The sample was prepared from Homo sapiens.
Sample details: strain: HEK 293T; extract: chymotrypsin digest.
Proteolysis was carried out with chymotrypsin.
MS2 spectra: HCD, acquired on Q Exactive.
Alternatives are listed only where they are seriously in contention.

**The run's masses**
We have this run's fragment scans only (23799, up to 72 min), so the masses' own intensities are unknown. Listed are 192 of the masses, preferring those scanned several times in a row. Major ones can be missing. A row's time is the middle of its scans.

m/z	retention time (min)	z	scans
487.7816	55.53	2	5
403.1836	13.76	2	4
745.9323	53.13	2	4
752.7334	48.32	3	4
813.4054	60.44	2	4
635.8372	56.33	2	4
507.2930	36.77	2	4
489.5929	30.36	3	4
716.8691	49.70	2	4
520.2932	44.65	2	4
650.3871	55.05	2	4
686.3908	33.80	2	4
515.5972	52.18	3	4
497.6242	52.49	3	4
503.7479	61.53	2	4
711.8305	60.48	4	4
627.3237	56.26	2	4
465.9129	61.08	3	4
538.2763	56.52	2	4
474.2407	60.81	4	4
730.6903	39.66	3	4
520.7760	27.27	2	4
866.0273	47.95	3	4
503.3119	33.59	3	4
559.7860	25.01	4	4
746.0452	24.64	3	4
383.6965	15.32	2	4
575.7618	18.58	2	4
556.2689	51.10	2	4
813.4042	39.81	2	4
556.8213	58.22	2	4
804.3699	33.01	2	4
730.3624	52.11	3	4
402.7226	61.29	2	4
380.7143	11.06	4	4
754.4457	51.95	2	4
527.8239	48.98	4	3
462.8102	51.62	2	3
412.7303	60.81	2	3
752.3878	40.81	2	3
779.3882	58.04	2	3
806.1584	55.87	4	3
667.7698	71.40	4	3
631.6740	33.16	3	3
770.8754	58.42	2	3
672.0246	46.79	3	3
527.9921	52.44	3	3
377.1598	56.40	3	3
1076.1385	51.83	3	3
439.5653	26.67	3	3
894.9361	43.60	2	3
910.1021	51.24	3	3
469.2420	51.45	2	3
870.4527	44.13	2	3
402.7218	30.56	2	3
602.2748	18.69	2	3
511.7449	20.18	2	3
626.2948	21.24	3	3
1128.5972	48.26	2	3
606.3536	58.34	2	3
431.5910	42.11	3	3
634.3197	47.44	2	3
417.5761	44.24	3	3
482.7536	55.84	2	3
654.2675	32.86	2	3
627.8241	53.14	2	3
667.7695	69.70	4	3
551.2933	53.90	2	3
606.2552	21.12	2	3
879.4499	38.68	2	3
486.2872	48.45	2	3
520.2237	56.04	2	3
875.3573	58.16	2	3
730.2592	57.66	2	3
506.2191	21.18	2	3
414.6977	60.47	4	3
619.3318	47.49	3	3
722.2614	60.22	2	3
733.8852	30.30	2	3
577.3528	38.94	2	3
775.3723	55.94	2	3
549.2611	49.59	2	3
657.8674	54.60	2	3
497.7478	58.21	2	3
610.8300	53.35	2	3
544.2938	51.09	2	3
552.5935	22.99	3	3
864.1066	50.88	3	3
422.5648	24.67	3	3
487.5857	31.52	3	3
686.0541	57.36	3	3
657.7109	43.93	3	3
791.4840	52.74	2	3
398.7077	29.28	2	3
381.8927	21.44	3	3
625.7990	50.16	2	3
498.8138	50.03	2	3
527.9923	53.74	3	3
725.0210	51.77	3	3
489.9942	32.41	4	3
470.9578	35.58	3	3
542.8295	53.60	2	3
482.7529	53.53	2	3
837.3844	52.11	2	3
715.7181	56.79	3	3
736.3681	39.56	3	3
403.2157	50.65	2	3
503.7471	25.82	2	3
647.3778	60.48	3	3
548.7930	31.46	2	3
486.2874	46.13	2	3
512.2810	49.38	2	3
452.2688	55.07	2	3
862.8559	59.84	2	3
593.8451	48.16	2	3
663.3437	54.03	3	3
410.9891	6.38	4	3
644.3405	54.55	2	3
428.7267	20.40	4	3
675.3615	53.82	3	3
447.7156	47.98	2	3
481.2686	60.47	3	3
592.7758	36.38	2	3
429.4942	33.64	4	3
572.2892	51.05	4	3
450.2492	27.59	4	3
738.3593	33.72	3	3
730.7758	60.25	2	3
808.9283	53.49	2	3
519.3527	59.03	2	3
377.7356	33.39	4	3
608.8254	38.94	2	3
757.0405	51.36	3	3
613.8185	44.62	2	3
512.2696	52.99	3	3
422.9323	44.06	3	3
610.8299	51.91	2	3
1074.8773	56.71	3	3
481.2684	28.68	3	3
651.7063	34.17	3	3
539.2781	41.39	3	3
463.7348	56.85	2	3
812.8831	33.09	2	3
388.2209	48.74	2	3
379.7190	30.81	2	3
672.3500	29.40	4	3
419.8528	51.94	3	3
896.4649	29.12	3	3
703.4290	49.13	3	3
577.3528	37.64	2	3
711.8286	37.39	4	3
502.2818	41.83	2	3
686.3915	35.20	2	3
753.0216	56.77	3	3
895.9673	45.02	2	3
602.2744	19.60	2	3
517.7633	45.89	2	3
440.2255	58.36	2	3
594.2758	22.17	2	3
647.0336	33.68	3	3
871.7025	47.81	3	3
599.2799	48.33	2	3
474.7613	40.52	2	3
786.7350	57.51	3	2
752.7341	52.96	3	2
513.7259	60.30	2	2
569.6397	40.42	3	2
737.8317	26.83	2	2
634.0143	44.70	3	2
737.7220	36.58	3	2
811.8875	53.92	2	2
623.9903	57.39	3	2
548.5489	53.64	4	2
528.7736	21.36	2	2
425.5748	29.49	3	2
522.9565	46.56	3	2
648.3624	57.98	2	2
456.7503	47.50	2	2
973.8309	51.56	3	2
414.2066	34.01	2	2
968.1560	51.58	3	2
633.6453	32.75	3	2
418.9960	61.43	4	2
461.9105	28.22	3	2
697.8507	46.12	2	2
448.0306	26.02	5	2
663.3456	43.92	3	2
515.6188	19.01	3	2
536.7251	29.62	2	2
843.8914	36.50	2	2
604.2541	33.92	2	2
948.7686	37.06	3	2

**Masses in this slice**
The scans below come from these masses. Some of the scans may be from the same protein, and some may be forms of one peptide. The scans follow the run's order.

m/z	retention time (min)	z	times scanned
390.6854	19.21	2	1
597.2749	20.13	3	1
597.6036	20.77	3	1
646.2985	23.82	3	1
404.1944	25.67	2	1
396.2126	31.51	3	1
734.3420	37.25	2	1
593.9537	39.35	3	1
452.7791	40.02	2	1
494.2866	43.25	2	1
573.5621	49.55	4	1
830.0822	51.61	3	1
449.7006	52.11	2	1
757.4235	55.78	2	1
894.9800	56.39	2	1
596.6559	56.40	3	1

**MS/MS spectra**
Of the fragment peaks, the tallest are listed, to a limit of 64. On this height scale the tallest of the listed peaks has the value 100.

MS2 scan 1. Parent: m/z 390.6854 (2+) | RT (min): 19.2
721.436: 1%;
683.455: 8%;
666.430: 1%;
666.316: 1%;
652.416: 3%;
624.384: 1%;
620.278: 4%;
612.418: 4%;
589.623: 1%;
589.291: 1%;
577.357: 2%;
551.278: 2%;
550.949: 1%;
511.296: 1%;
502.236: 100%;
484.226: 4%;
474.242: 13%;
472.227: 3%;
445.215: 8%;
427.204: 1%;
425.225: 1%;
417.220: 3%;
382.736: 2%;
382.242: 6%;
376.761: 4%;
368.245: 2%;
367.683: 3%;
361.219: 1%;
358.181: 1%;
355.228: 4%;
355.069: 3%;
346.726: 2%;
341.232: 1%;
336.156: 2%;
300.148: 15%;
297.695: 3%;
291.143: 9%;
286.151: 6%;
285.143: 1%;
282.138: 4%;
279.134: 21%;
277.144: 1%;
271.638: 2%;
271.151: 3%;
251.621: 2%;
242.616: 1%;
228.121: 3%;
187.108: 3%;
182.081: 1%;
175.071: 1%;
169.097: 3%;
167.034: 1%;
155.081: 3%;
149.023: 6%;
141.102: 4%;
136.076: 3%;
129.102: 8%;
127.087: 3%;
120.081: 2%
Peak labels:
127.087 → int(GP-CO)
136.076 → imm(Y)
155.081 → int(GP)
175.071 → int(SS)
182.081 → y1
242.616 → b6-H2O++
251.621 → b6++
271.151 → b3
279.134 → y2
291.143 → b7-H2O++
300.148 → b7++
336.156 → y3
358.181 → b4
417.220 → a5
427.204 → b5-H2O
445.215 → b5
474.242 → a6
484.226 → b6-H2O
502.236 → b6
666.316 → y6
ID: GGRSSGPY
Confidence in the match: secure

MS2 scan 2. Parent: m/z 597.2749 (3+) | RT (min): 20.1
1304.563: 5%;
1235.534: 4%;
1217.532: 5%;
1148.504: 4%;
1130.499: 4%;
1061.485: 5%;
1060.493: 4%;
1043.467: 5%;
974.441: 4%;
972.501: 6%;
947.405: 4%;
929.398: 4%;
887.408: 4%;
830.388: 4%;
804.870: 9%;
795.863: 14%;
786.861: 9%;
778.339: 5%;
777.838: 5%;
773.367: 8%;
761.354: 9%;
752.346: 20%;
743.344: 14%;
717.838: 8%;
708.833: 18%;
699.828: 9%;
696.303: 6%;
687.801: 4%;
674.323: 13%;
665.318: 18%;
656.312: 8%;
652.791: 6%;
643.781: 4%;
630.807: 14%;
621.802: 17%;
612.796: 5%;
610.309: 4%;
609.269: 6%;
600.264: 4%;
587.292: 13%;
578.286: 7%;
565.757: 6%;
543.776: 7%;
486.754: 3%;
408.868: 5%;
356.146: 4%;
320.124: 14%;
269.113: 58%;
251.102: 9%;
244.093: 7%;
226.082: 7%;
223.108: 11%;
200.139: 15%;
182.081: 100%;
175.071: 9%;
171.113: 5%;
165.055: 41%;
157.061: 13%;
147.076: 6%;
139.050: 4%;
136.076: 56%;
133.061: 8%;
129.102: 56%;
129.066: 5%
Peak labels:
136.076 → imm(Y)
147.076 → int(SS-CO)
157.061 → int(SS-H2O)
175.071 → int(SS)
182.081 → y1
200.139 → b2
251.102 → y2-H2O
269.113 → y2
356.146 → y3
486.754 → b9++
543.776 → b11++
578.286 → b12-H2O++
587.292 → b12++
610.309 → int(PRNQGG)
621.802 → b13-H2O++
630.807 → b13++
665.318 → b14-H2O++
674.323 → b14++
708.833 → b15-H2O++
717.838 → b15++
752.346 → b16-H2O++
761.354 → b16++
795.863 → b17-H2O++
804.870 → b17++
972.501 → b9
ID: AKPRNQGGYGGSSSSSSY
Confidence in the match: secure

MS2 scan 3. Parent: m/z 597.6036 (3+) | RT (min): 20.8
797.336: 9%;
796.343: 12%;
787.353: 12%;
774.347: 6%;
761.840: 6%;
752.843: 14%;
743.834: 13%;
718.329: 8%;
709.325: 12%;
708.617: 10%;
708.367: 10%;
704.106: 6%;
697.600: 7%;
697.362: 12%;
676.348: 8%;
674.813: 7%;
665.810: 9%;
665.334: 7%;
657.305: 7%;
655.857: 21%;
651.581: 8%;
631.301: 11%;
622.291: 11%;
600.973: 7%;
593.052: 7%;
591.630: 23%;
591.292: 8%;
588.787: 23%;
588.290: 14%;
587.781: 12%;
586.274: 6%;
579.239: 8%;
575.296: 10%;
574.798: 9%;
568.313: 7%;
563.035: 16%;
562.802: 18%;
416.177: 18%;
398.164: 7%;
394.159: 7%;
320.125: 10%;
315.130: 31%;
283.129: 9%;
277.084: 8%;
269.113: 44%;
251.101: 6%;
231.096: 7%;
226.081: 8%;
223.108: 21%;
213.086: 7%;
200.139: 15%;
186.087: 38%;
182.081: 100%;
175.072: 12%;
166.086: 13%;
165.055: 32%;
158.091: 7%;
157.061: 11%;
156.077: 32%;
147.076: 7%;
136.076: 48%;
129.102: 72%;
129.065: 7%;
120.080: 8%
Against scan 2, this peptide measures about 0.99 Da heavier. Recurring here: that scan's b2, y1 and y2. Shifted by that mass, divided by the ion's charge: scan 2's b12++ to 587.781, b13++ to 631.301, b14++ to 674.813, b15++ to 718.329, b16++ to 761.840.
Peak labels:
136.076 → imm(Y)
182.081 → y1
200.139 → b2
251.101 → y2-H2O
269.113 → y2
568.313 → b5
587.781 → b12++
622.291 → b13-H2O++
631.301 → b13++
665.810 → b14-H2O++
674.813 → b14++
709.325 → b15-H2O++
718.329 → b15++
752.843 → b16-H2O++
761.840 → b16++
796.343 → y16++
ID: AKPRN(deam)QGGYGGSSSSSSY
Confidence in the match: probable

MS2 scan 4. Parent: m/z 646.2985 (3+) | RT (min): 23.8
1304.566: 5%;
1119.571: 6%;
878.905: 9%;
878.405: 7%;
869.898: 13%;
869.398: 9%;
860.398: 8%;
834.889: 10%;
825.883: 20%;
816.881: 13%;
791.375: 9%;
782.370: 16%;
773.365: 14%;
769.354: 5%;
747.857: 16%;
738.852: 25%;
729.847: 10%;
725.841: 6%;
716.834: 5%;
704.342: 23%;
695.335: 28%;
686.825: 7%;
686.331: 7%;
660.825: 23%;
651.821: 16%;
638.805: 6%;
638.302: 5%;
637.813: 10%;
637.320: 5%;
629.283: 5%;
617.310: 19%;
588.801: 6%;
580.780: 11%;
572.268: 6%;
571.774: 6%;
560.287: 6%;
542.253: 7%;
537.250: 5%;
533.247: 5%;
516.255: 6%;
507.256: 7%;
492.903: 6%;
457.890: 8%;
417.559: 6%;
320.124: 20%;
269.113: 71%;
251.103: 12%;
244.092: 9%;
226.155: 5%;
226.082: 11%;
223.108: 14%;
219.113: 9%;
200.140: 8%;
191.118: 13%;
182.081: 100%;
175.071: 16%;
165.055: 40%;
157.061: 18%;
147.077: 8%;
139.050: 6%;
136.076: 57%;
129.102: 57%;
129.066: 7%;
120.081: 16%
Relative to scan 2, the neutral mass is about 147.07 Da heavier. Shared peaks include that scan's y1 and y2. Moved by the same mass, divided by the ion's charge: that scan's b9 to 1119.571 (b10 here), b9++ to 560.287 (b10++ here), b11++ to 617.310 (b12++ here), b12++ to 660.825 (b13++ here), b13++ to 704.342 (b14++ here).
Peak labels:
120.081 → imm(F)
136.076 → imm(Y)
147.077 → int(SS-CO)
157.061 → int(SS-H2O)
175.071 → int(SS)
182.081 → y1
191.118 → a2
200.140 → int(AK)
219.113 → b2
226.155 → int(KP)
251.103 → y2-H2O
269.113 → y2
560.287 → b10++
588.801 → b11++
617.310 → b12++
651.821 → b13-H2O++
660.825 → b13++
695.335 → b14-H2O++
704.342 → b14++
738.852 → b15-H2O++
747.857 → b15++
782.370 → b16-H2O++
791.375 → b16++
825.883 → b17-H2O++
834.889 → b17++
869.398 → b18-H2O++
869.898 → b18-NH3++
878.405 → b18++
878.905 → b18++ M+1
1119.571 → b10
ID: FAKPRNQGGYGGSSSSSSY
Confidence in the match: secure

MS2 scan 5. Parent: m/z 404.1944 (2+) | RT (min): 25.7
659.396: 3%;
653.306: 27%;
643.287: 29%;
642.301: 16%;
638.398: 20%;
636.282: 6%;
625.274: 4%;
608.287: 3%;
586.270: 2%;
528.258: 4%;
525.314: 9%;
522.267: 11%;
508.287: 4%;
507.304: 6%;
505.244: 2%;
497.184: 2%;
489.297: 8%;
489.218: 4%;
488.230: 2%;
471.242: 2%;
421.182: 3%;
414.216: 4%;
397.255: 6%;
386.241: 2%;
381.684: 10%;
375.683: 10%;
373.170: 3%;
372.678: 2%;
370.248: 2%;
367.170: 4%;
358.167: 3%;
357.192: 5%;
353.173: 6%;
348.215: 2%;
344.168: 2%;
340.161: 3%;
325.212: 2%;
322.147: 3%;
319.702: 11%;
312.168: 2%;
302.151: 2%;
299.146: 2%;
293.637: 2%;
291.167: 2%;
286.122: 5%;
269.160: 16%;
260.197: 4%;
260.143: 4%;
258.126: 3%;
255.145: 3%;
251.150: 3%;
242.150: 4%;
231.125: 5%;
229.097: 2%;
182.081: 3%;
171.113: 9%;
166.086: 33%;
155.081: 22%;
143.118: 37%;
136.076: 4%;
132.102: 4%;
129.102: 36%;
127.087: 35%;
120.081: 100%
Peak labels:
120.081 → imm(F)
127.087 → a2
155.081 → b2
166.086 → y1
258.126 → a3
260.143 → int(MK)
286.122 → b3
367.170 → y7-NH3++
375.683 → y7++
414.216 → b4
471.242 → b5
505.244 → y5-NH3
522.267 → y5
528.258 → b6
625.274 → b7-NH3
636.282 → y6-NH3
642.301 → b7
653.306 → y6
ID: GPMKGGNF
Confidence in the match: secure

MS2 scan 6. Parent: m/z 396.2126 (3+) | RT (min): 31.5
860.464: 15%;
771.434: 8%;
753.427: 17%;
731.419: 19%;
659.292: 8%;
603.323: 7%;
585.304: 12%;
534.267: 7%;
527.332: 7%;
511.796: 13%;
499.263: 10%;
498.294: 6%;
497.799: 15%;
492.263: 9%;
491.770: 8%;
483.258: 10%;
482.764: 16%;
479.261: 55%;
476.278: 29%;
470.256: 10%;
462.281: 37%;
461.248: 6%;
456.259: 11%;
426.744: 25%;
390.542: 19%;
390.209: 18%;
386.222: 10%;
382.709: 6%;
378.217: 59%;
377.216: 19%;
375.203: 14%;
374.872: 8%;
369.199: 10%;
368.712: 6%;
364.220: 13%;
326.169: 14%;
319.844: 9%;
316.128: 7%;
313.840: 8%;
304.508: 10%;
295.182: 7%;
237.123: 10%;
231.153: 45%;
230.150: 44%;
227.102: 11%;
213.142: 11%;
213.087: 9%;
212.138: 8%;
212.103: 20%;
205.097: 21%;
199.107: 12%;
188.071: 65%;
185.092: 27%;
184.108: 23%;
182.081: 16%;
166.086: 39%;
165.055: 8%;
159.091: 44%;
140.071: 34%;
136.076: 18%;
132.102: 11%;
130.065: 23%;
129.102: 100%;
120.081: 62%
Peak labels:
159.091 → imm(W)
205.097 → y1
212.103 → b2-H2O
213.087 → b2-NH3
316.128 → y2-H2O
319.844 → y7+++
390.209 → precursor-H2O+++
390.542 → precursor-H2O+++ M+1
470.256 → y7-H2O++
479.261 → y7++
482.764 → b8-H2O++
483.258 → b8-NH3++
491.770 → b8++
527.332 → int(EKRL)
603.323 → y4
731.419 → y5
753.427 → int(PEKRLE)
860.464 → y6
ID: QTPEKRLEW
Confidence in the match: secure

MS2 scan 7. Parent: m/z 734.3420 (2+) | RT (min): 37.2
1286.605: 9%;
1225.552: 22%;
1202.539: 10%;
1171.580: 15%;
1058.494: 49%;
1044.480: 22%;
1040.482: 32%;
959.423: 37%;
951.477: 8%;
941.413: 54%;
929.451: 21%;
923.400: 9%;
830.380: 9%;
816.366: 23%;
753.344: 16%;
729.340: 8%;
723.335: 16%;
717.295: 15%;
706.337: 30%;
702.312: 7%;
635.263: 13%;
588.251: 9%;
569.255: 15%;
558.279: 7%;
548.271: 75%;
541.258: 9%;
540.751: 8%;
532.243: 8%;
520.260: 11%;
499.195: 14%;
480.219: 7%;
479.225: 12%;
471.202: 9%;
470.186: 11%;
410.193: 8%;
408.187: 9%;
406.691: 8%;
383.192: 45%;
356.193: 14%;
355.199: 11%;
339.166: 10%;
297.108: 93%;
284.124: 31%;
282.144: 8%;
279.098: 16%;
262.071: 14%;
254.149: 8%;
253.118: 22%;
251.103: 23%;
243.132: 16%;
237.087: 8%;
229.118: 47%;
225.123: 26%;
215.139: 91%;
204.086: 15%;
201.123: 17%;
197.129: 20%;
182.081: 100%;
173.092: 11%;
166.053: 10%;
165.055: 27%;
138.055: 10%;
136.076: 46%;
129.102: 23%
Peak labels:
136.076 → imm(Y)
182.081 → y1
201.123 → int(EV-CO)
215.139 → a2
225.123 → b2-H2O
229.118 → int(EV)
243.132 → b2
279.098 → y2-H2O
282.144 → b3-H2O
297.108 → y2
339.166 → b4-H2O
406.691 → b8-H2O++
410.193 → y3
480.219 → b9++
499.195 → b5-H2O
588.251 → b6
830.380 → b8
941.413 → b9-H2O
951.477 → y8
959.423 → b9
1040.482 → b10-H2O
1058.494 → b10
1171.580 → b11
1225.552 → y11
1286.605 → b12
ID: ELGGC(cam)ANKEVLDY
Confidence in the match: secure

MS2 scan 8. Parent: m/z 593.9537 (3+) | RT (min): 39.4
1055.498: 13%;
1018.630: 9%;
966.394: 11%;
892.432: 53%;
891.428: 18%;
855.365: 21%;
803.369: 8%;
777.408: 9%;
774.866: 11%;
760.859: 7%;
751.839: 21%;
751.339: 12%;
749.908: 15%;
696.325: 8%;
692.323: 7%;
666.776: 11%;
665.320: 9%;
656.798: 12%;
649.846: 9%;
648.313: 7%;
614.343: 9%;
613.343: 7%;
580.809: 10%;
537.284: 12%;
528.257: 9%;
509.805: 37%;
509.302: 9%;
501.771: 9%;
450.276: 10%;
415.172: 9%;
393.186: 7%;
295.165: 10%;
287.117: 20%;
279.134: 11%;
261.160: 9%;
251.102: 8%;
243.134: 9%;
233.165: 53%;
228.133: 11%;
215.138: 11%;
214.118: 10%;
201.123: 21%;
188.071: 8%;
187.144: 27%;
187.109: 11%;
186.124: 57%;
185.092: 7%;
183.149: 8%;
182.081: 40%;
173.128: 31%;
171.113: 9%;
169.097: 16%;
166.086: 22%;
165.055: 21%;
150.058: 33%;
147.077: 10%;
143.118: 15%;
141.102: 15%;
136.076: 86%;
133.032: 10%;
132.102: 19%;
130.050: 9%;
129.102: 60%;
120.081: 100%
Peak labels: -
ID: no reliable match

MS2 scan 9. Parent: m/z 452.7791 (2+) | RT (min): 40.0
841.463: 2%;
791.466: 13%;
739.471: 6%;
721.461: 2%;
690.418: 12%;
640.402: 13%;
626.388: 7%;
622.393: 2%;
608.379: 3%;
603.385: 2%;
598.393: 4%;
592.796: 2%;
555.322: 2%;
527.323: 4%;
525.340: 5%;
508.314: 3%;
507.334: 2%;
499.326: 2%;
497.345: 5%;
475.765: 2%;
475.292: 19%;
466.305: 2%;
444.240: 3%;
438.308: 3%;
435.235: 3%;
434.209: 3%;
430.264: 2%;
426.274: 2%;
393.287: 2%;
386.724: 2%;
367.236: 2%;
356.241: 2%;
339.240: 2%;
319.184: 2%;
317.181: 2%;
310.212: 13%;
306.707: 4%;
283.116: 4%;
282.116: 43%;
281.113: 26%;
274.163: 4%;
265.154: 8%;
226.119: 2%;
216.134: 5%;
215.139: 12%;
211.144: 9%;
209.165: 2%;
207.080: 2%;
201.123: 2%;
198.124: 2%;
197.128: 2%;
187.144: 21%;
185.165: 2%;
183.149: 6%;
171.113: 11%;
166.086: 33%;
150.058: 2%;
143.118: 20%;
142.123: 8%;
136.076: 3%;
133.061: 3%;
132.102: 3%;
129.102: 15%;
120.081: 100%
Peak labels:
120.081 → imm(F)
166.086 → y1
183.149 → int(PI-CO)
187.144 → a2
197.128 → b2-H2O
198.124 → int(SK-H2O)
211.144 → int(PI)
215.139 → b2
216.134 → int(SK)
265.154 → y2
310.212 → int(PIV)
317.181 → int(TSK)
339.240 → int(KPI)
426.274 → int(SKPI)
430.264 → b4
438.308 → int(KPIV)
475.292 → y4
499.326 → a5
527.323 → b5
603.385 → y5
622.393 → b6-H2O
640.402 → b6
690.418 → y6
721.461 → b7-H2O
739.471 → b7
791.466 → y7
ID: ITSKPIVF
Confidence in the match: secure

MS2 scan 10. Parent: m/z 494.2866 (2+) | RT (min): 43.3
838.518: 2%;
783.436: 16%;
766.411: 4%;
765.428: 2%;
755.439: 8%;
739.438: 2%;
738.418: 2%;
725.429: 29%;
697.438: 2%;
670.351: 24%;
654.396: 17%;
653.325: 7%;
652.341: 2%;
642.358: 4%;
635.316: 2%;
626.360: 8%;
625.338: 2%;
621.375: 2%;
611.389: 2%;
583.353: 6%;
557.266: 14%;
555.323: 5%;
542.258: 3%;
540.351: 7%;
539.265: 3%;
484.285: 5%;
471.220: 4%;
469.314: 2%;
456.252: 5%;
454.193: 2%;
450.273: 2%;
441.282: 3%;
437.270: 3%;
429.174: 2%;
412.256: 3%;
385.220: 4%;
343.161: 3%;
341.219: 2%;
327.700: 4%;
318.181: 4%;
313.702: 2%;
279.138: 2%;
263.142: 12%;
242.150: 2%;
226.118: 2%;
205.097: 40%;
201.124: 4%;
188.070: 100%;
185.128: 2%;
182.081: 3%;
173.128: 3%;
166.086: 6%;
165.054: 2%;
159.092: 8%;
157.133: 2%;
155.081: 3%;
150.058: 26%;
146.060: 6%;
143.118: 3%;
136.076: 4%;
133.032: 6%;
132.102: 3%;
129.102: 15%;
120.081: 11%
Peak labels:
150.058 → y1
242.150 → int(VAA)
263.142 → y2
327.700 → b7++
341.219 → int(AVVA)
385.220 → b4
437.270 → y9++
484.285 → b5
583.353 → b6
654.396 → b7
697.438 → a8
725.429 → b8
838.518 → b9
ID: NAKAVVAALM
Confidence in the match: secure

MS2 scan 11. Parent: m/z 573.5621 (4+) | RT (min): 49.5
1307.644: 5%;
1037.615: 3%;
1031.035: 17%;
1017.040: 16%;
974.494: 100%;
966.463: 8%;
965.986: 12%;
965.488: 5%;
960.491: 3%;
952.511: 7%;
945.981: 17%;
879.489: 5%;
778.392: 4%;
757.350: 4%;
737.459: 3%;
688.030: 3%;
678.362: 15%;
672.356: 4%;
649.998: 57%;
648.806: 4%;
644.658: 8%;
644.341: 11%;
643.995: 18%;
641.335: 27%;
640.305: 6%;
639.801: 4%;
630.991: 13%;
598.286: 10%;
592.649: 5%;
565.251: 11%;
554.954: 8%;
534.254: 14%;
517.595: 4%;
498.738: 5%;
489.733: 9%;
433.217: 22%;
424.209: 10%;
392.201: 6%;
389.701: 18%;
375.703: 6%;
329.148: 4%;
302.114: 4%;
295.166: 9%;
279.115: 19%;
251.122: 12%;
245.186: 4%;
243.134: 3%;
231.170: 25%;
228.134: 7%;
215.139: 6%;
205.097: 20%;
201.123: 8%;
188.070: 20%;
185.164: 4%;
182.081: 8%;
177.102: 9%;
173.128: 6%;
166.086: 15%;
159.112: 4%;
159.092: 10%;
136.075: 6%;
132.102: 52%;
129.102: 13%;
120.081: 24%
Peak labels:
132.102 → y1
231.170 → y2
389.701 → b7++
424.209 → b8-H2O++
433.217 → b8++
489.733 → b9-H2O++
498.738 → b9++
534.254 → b10++
554.954 → b15+++
592.649 → b16+++
598.286 → b11++
630.991 → b17+++
639.801 → b12-H2O++
641.335 → b6
648.806 → b12++
649.998 → b18+++
778.392 → b7
945.981 → b17++
965.488 → b18-H2O++
965.986 → b18-NH3++
974.494 → b18++
1031.035 → b19++
ID: NRALADHSMAQTPRLIDGIVL
Confidence in the match: secure

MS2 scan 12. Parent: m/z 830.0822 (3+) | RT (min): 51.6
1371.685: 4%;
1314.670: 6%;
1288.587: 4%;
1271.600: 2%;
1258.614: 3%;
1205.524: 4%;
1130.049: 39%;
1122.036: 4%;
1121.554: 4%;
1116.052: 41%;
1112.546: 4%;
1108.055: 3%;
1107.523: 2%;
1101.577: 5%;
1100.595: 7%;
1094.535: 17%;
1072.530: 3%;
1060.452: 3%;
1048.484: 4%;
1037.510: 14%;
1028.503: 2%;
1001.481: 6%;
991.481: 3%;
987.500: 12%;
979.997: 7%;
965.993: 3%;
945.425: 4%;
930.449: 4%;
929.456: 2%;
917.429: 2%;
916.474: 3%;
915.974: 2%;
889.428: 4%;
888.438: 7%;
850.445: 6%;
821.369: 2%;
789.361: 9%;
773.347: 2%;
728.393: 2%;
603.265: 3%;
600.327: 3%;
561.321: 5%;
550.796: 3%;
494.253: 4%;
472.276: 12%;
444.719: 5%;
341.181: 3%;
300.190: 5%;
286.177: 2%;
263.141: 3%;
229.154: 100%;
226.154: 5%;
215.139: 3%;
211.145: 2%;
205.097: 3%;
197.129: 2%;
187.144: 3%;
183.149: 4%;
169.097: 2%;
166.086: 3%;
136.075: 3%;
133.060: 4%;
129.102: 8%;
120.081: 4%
Peak labels:
120.081 → imm(F)
169.097 → int(AP)
205.097 → int(GF)
211.145 → y2-H2O
229.154 → y2
300.190 → y3
444.719 → b8++
494.253 → b9++
550.796 → b10++
600.327 → b11++
789.361 → b7
850.445 → b16++
888.438 → b8
915.974 → b17++
916.474 → b17++ M+1
979.997 → b18++
987.500 → b9
1001.481 → y9
1028.503 → b19-H2O++
1037.510 → b19++
1072.530 → y10
1094.535 → b20++
1100.595 → b10
1122.036 → y21-NH3++
1130.049 → b21++
1288.587 → y12
1314.670 → b12
ID: ARNQGFDVVLVDTAGRMQDNAPL with an M+1 precursor
Confidence in the match: secure

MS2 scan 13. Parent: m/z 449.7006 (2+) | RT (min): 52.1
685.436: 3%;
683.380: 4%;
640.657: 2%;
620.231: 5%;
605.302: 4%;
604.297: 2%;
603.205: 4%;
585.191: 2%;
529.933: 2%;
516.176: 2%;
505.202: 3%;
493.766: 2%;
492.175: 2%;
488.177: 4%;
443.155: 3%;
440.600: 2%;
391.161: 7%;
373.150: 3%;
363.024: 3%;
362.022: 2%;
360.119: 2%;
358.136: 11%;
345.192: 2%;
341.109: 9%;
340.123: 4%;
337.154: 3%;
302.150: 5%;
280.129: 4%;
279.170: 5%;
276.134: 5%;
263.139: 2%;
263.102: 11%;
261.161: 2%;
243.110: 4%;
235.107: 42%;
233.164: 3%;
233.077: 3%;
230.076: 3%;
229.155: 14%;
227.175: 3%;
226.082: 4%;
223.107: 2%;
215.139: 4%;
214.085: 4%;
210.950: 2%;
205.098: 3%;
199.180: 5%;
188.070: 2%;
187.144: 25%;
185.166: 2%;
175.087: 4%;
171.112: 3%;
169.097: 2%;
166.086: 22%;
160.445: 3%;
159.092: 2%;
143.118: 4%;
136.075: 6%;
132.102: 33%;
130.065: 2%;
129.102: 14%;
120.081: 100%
Peak labels:
120.081 → imm(F)
132.102 → y1
230.076 → int(ND)
235.107 → a2
243.110 → int(QN)
261.161 → y2-H2O
263.102 → b2
276.134 → int(FQ)
279.170 → y2
358.136 → int(QND)
373.150 → b3-H2O
391.161 → b3
488.177 → b4-NH3
505.202 → b4
603.205 → b5-NH3
620.231 → b5
ID: DFQNDFL
Confidence in the match: favoured

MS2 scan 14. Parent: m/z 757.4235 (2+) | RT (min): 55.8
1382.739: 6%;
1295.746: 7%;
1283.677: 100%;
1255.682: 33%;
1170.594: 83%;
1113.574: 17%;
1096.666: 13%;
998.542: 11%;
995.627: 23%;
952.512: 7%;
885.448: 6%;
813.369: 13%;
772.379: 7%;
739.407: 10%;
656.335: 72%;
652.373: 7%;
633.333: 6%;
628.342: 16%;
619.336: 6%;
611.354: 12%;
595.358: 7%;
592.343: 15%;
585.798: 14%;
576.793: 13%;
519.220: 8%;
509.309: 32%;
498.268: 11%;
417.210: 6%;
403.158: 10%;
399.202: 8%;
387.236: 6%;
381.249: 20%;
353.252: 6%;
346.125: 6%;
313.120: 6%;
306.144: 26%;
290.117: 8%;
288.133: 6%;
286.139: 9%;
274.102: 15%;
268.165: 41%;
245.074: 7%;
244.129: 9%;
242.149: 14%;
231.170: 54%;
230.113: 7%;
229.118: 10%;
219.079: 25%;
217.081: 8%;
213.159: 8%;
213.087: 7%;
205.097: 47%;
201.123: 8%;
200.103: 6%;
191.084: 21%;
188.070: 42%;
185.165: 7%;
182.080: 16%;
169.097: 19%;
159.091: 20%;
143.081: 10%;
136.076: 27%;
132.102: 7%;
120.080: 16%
Compared with scan 11, the neutral mass is about 777.39 Da lighter. Shared peaks include that scan's y1 and y2. Moved by the same mass, divided by the ion's charge: that scan's b18++ to 585.798 (b11++ here).
Peak labels:
132.102 → y1
191.084 → a2
213.159 → y2-H2O
219.079 → b2
231.170 → y2
286.139 → int(IDG)
290.117 → b3
519.220 → b5
576.793 → b11-H2O++
585.798 → b11++
595.358 → int(PRLID)
633.333 → b12-H2O++
652.373 → int(PRLIDG)
772.379 → b7
885.448 → b8
995.627 → y9
998.542 → b9
1096.666 → y10
1113.574 → b10
1170.594 → b11
1255.682 → a12
1283.677 → b12
1295.746 → y12
1382.739 → b13
ID: SMAQTPRLIDGIVL
Confidence in the match: secure

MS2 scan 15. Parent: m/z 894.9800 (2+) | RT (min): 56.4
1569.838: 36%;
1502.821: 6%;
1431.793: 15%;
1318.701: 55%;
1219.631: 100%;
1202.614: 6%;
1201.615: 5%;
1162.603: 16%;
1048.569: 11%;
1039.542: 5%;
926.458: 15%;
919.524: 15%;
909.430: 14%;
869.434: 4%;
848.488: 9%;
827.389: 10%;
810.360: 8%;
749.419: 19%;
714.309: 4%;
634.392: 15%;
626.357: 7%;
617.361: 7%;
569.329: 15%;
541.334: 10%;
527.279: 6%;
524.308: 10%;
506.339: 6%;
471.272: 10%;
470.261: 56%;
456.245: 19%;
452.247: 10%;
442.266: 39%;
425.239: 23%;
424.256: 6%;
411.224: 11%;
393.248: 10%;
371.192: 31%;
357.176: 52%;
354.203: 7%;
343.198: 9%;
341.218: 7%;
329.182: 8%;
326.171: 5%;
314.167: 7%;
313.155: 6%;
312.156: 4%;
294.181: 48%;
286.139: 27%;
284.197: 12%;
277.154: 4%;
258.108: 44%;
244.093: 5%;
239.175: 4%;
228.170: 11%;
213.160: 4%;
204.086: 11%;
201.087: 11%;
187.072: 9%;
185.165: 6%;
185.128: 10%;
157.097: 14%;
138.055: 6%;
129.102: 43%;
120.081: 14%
Peak labels:
120.081 → imm(F)
129.102 → a2
157.097 → b2
185.128 → int(AL)
185.165 → int(LV-CO)
187.072 → int(GE)
201.087 → int(EA)
213.160 → int(LV)
228.170 → int(VK)
244.093 → int(NE)
258.108 → int(GEA)
277.154 → y2-NH3
284.197 → int(ALV)
286.139 → b3
294.181 → y2
329.182 → a4
341.218 → int(QLV)
357.176 → b4
371.192 → int(GEAL)
393.248 → y3
442.266 → a5
452.247 → b5-H2O
456.245 → int(VDQL)
470.261 → b5
506.339 → y4
541.334 → a6
569.329 → b6
617.361 → y5-NH3
626.357 → b7
634.392 → y5
749.419 → y6
848.488 → y7
869.434 → b9
919.524 → y8
1039.542 → b11
1048.569 → y9
1162.603 → y10
1201.615 → y11-H2O
1202.614 → y11-NH3
1219.631 → y11
1318.701 → y12
1431.793 → y13
1502.821 → y14
ID: VGEALVGNEAVDQLVKF with an M+1 precursor
Confidence in the match: secure

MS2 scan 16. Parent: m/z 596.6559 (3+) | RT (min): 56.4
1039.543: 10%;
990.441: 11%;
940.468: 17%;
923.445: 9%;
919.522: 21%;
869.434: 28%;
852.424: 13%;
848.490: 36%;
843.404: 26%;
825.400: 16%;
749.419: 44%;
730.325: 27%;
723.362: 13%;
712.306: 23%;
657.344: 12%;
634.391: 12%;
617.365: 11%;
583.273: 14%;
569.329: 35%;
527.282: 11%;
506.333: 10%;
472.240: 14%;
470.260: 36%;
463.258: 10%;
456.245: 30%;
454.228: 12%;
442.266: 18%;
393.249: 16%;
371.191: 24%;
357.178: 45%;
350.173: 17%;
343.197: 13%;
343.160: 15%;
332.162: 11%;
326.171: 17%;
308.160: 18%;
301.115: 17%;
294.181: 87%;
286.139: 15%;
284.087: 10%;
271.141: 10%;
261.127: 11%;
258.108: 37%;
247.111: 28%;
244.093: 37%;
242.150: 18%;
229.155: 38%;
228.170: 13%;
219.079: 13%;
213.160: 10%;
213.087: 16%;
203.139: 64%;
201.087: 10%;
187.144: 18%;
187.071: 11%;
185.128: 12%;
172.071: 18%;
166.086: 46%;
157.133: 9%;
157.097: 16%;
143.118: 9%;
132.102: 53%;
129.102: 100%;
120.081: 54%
Peak labels:
120.081 → imm(F)
129.102 → a2
157.097 → b2
157.133 → int(AL-CO)
166.086 → y1
172.071 → int(GN)
185.128 → int(AL)
187.071 → int(GE)
201.087 → int(EA)
213.160 → int(LV)
228.170 → int(VK)
242.150 → int(QL)
244.093 → int(NE)
258.108 → int(GEA)
271.141 → int(VGN)
286.139 → b3
294.181 → y2
301.115 → int(GNE)
343.160 → int(VDQ)
357.178 → b4
371.191 → int(GEAL)
393.249 → y3
442.266 → a5
456.245 → int(VDQL)
470.260 → b5
506.333 → y4
569.329 → b6
617.365 → y5-NH3
634.391 → y5
723.362 → b8-NH3
749.419 → y6
848.490 → y7
869.434 → b9
919.522 → y8
923.445 → b10-NH3
940.468 → b10
1039.543 → b11
ID: VGEALVGNEAVDQLVKF
Confidence in the match: secure

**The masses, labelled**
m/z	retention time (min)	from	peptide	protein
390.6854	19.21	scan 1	GGRSSGPY	HNRNPA1 (or a close relative)
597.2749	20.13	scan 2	AKPRNQGGYGGSSSSSSY	HNRNPA1 (or a close relative)
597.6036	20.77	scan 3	AKPRN(deam)QGGYGGSSSSSSY	HNRNPA1 (or a close relative)
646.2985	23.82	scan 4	FAKPRNQGGYGGSSSSSSY	HNRNPA1 (or a close relative)
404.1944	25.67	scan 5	GPMKGGNF	HNRNPA1 (or a close relative)
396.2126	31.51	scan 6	QTPEKRLEW	-
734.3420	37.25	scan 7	ELGGC(cam)ANKEVLDY	SRPRA
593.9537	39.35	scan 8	not assigned	-
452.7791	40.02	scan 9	ITSKPIVF	SRPRA
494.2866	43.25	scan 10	NAKAVVAALM	SRPRA
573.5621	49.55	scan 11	NRALADHSMAQTPRLIDGIVL	SRPRA
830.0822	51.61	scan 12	ARNQGFDVVLVDTAGRMQDNAPL with an M+1 precursor	SRPRA
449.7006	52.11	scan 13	DFQNDFL (uncertain)	SRPRA, if the peptide is right
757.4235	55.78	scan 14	SMAQTPRLIDGIVL	SRPRA
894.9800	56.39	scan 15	VGEALVGNEAVDQLVKF with an M+1 precursor	SRPRA
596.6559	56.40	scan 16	VGEALVGNEAVDQLVKF	SRPRA

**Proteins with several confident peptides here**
- Scans 1, 2, 3, 4 and 5: 4 peptides of Heterogeneous nuclear ribonucleoprotein A1 (HNRNPA1, P09651). These scans cover residues 326-341 and 348-366 of its 372 residues. Each could also come from a close relative.
- Scans 7, 9, 10, 11, 12, 14, 15 and 16: 7 peptides of Signal recognition particle receptor subunit alpha (SRPRA, P08240). These scans cover residues 249-261, 509-531, 550-587, 606-613 and 627-636 of its 638 residues. Scan 13 may belong here too.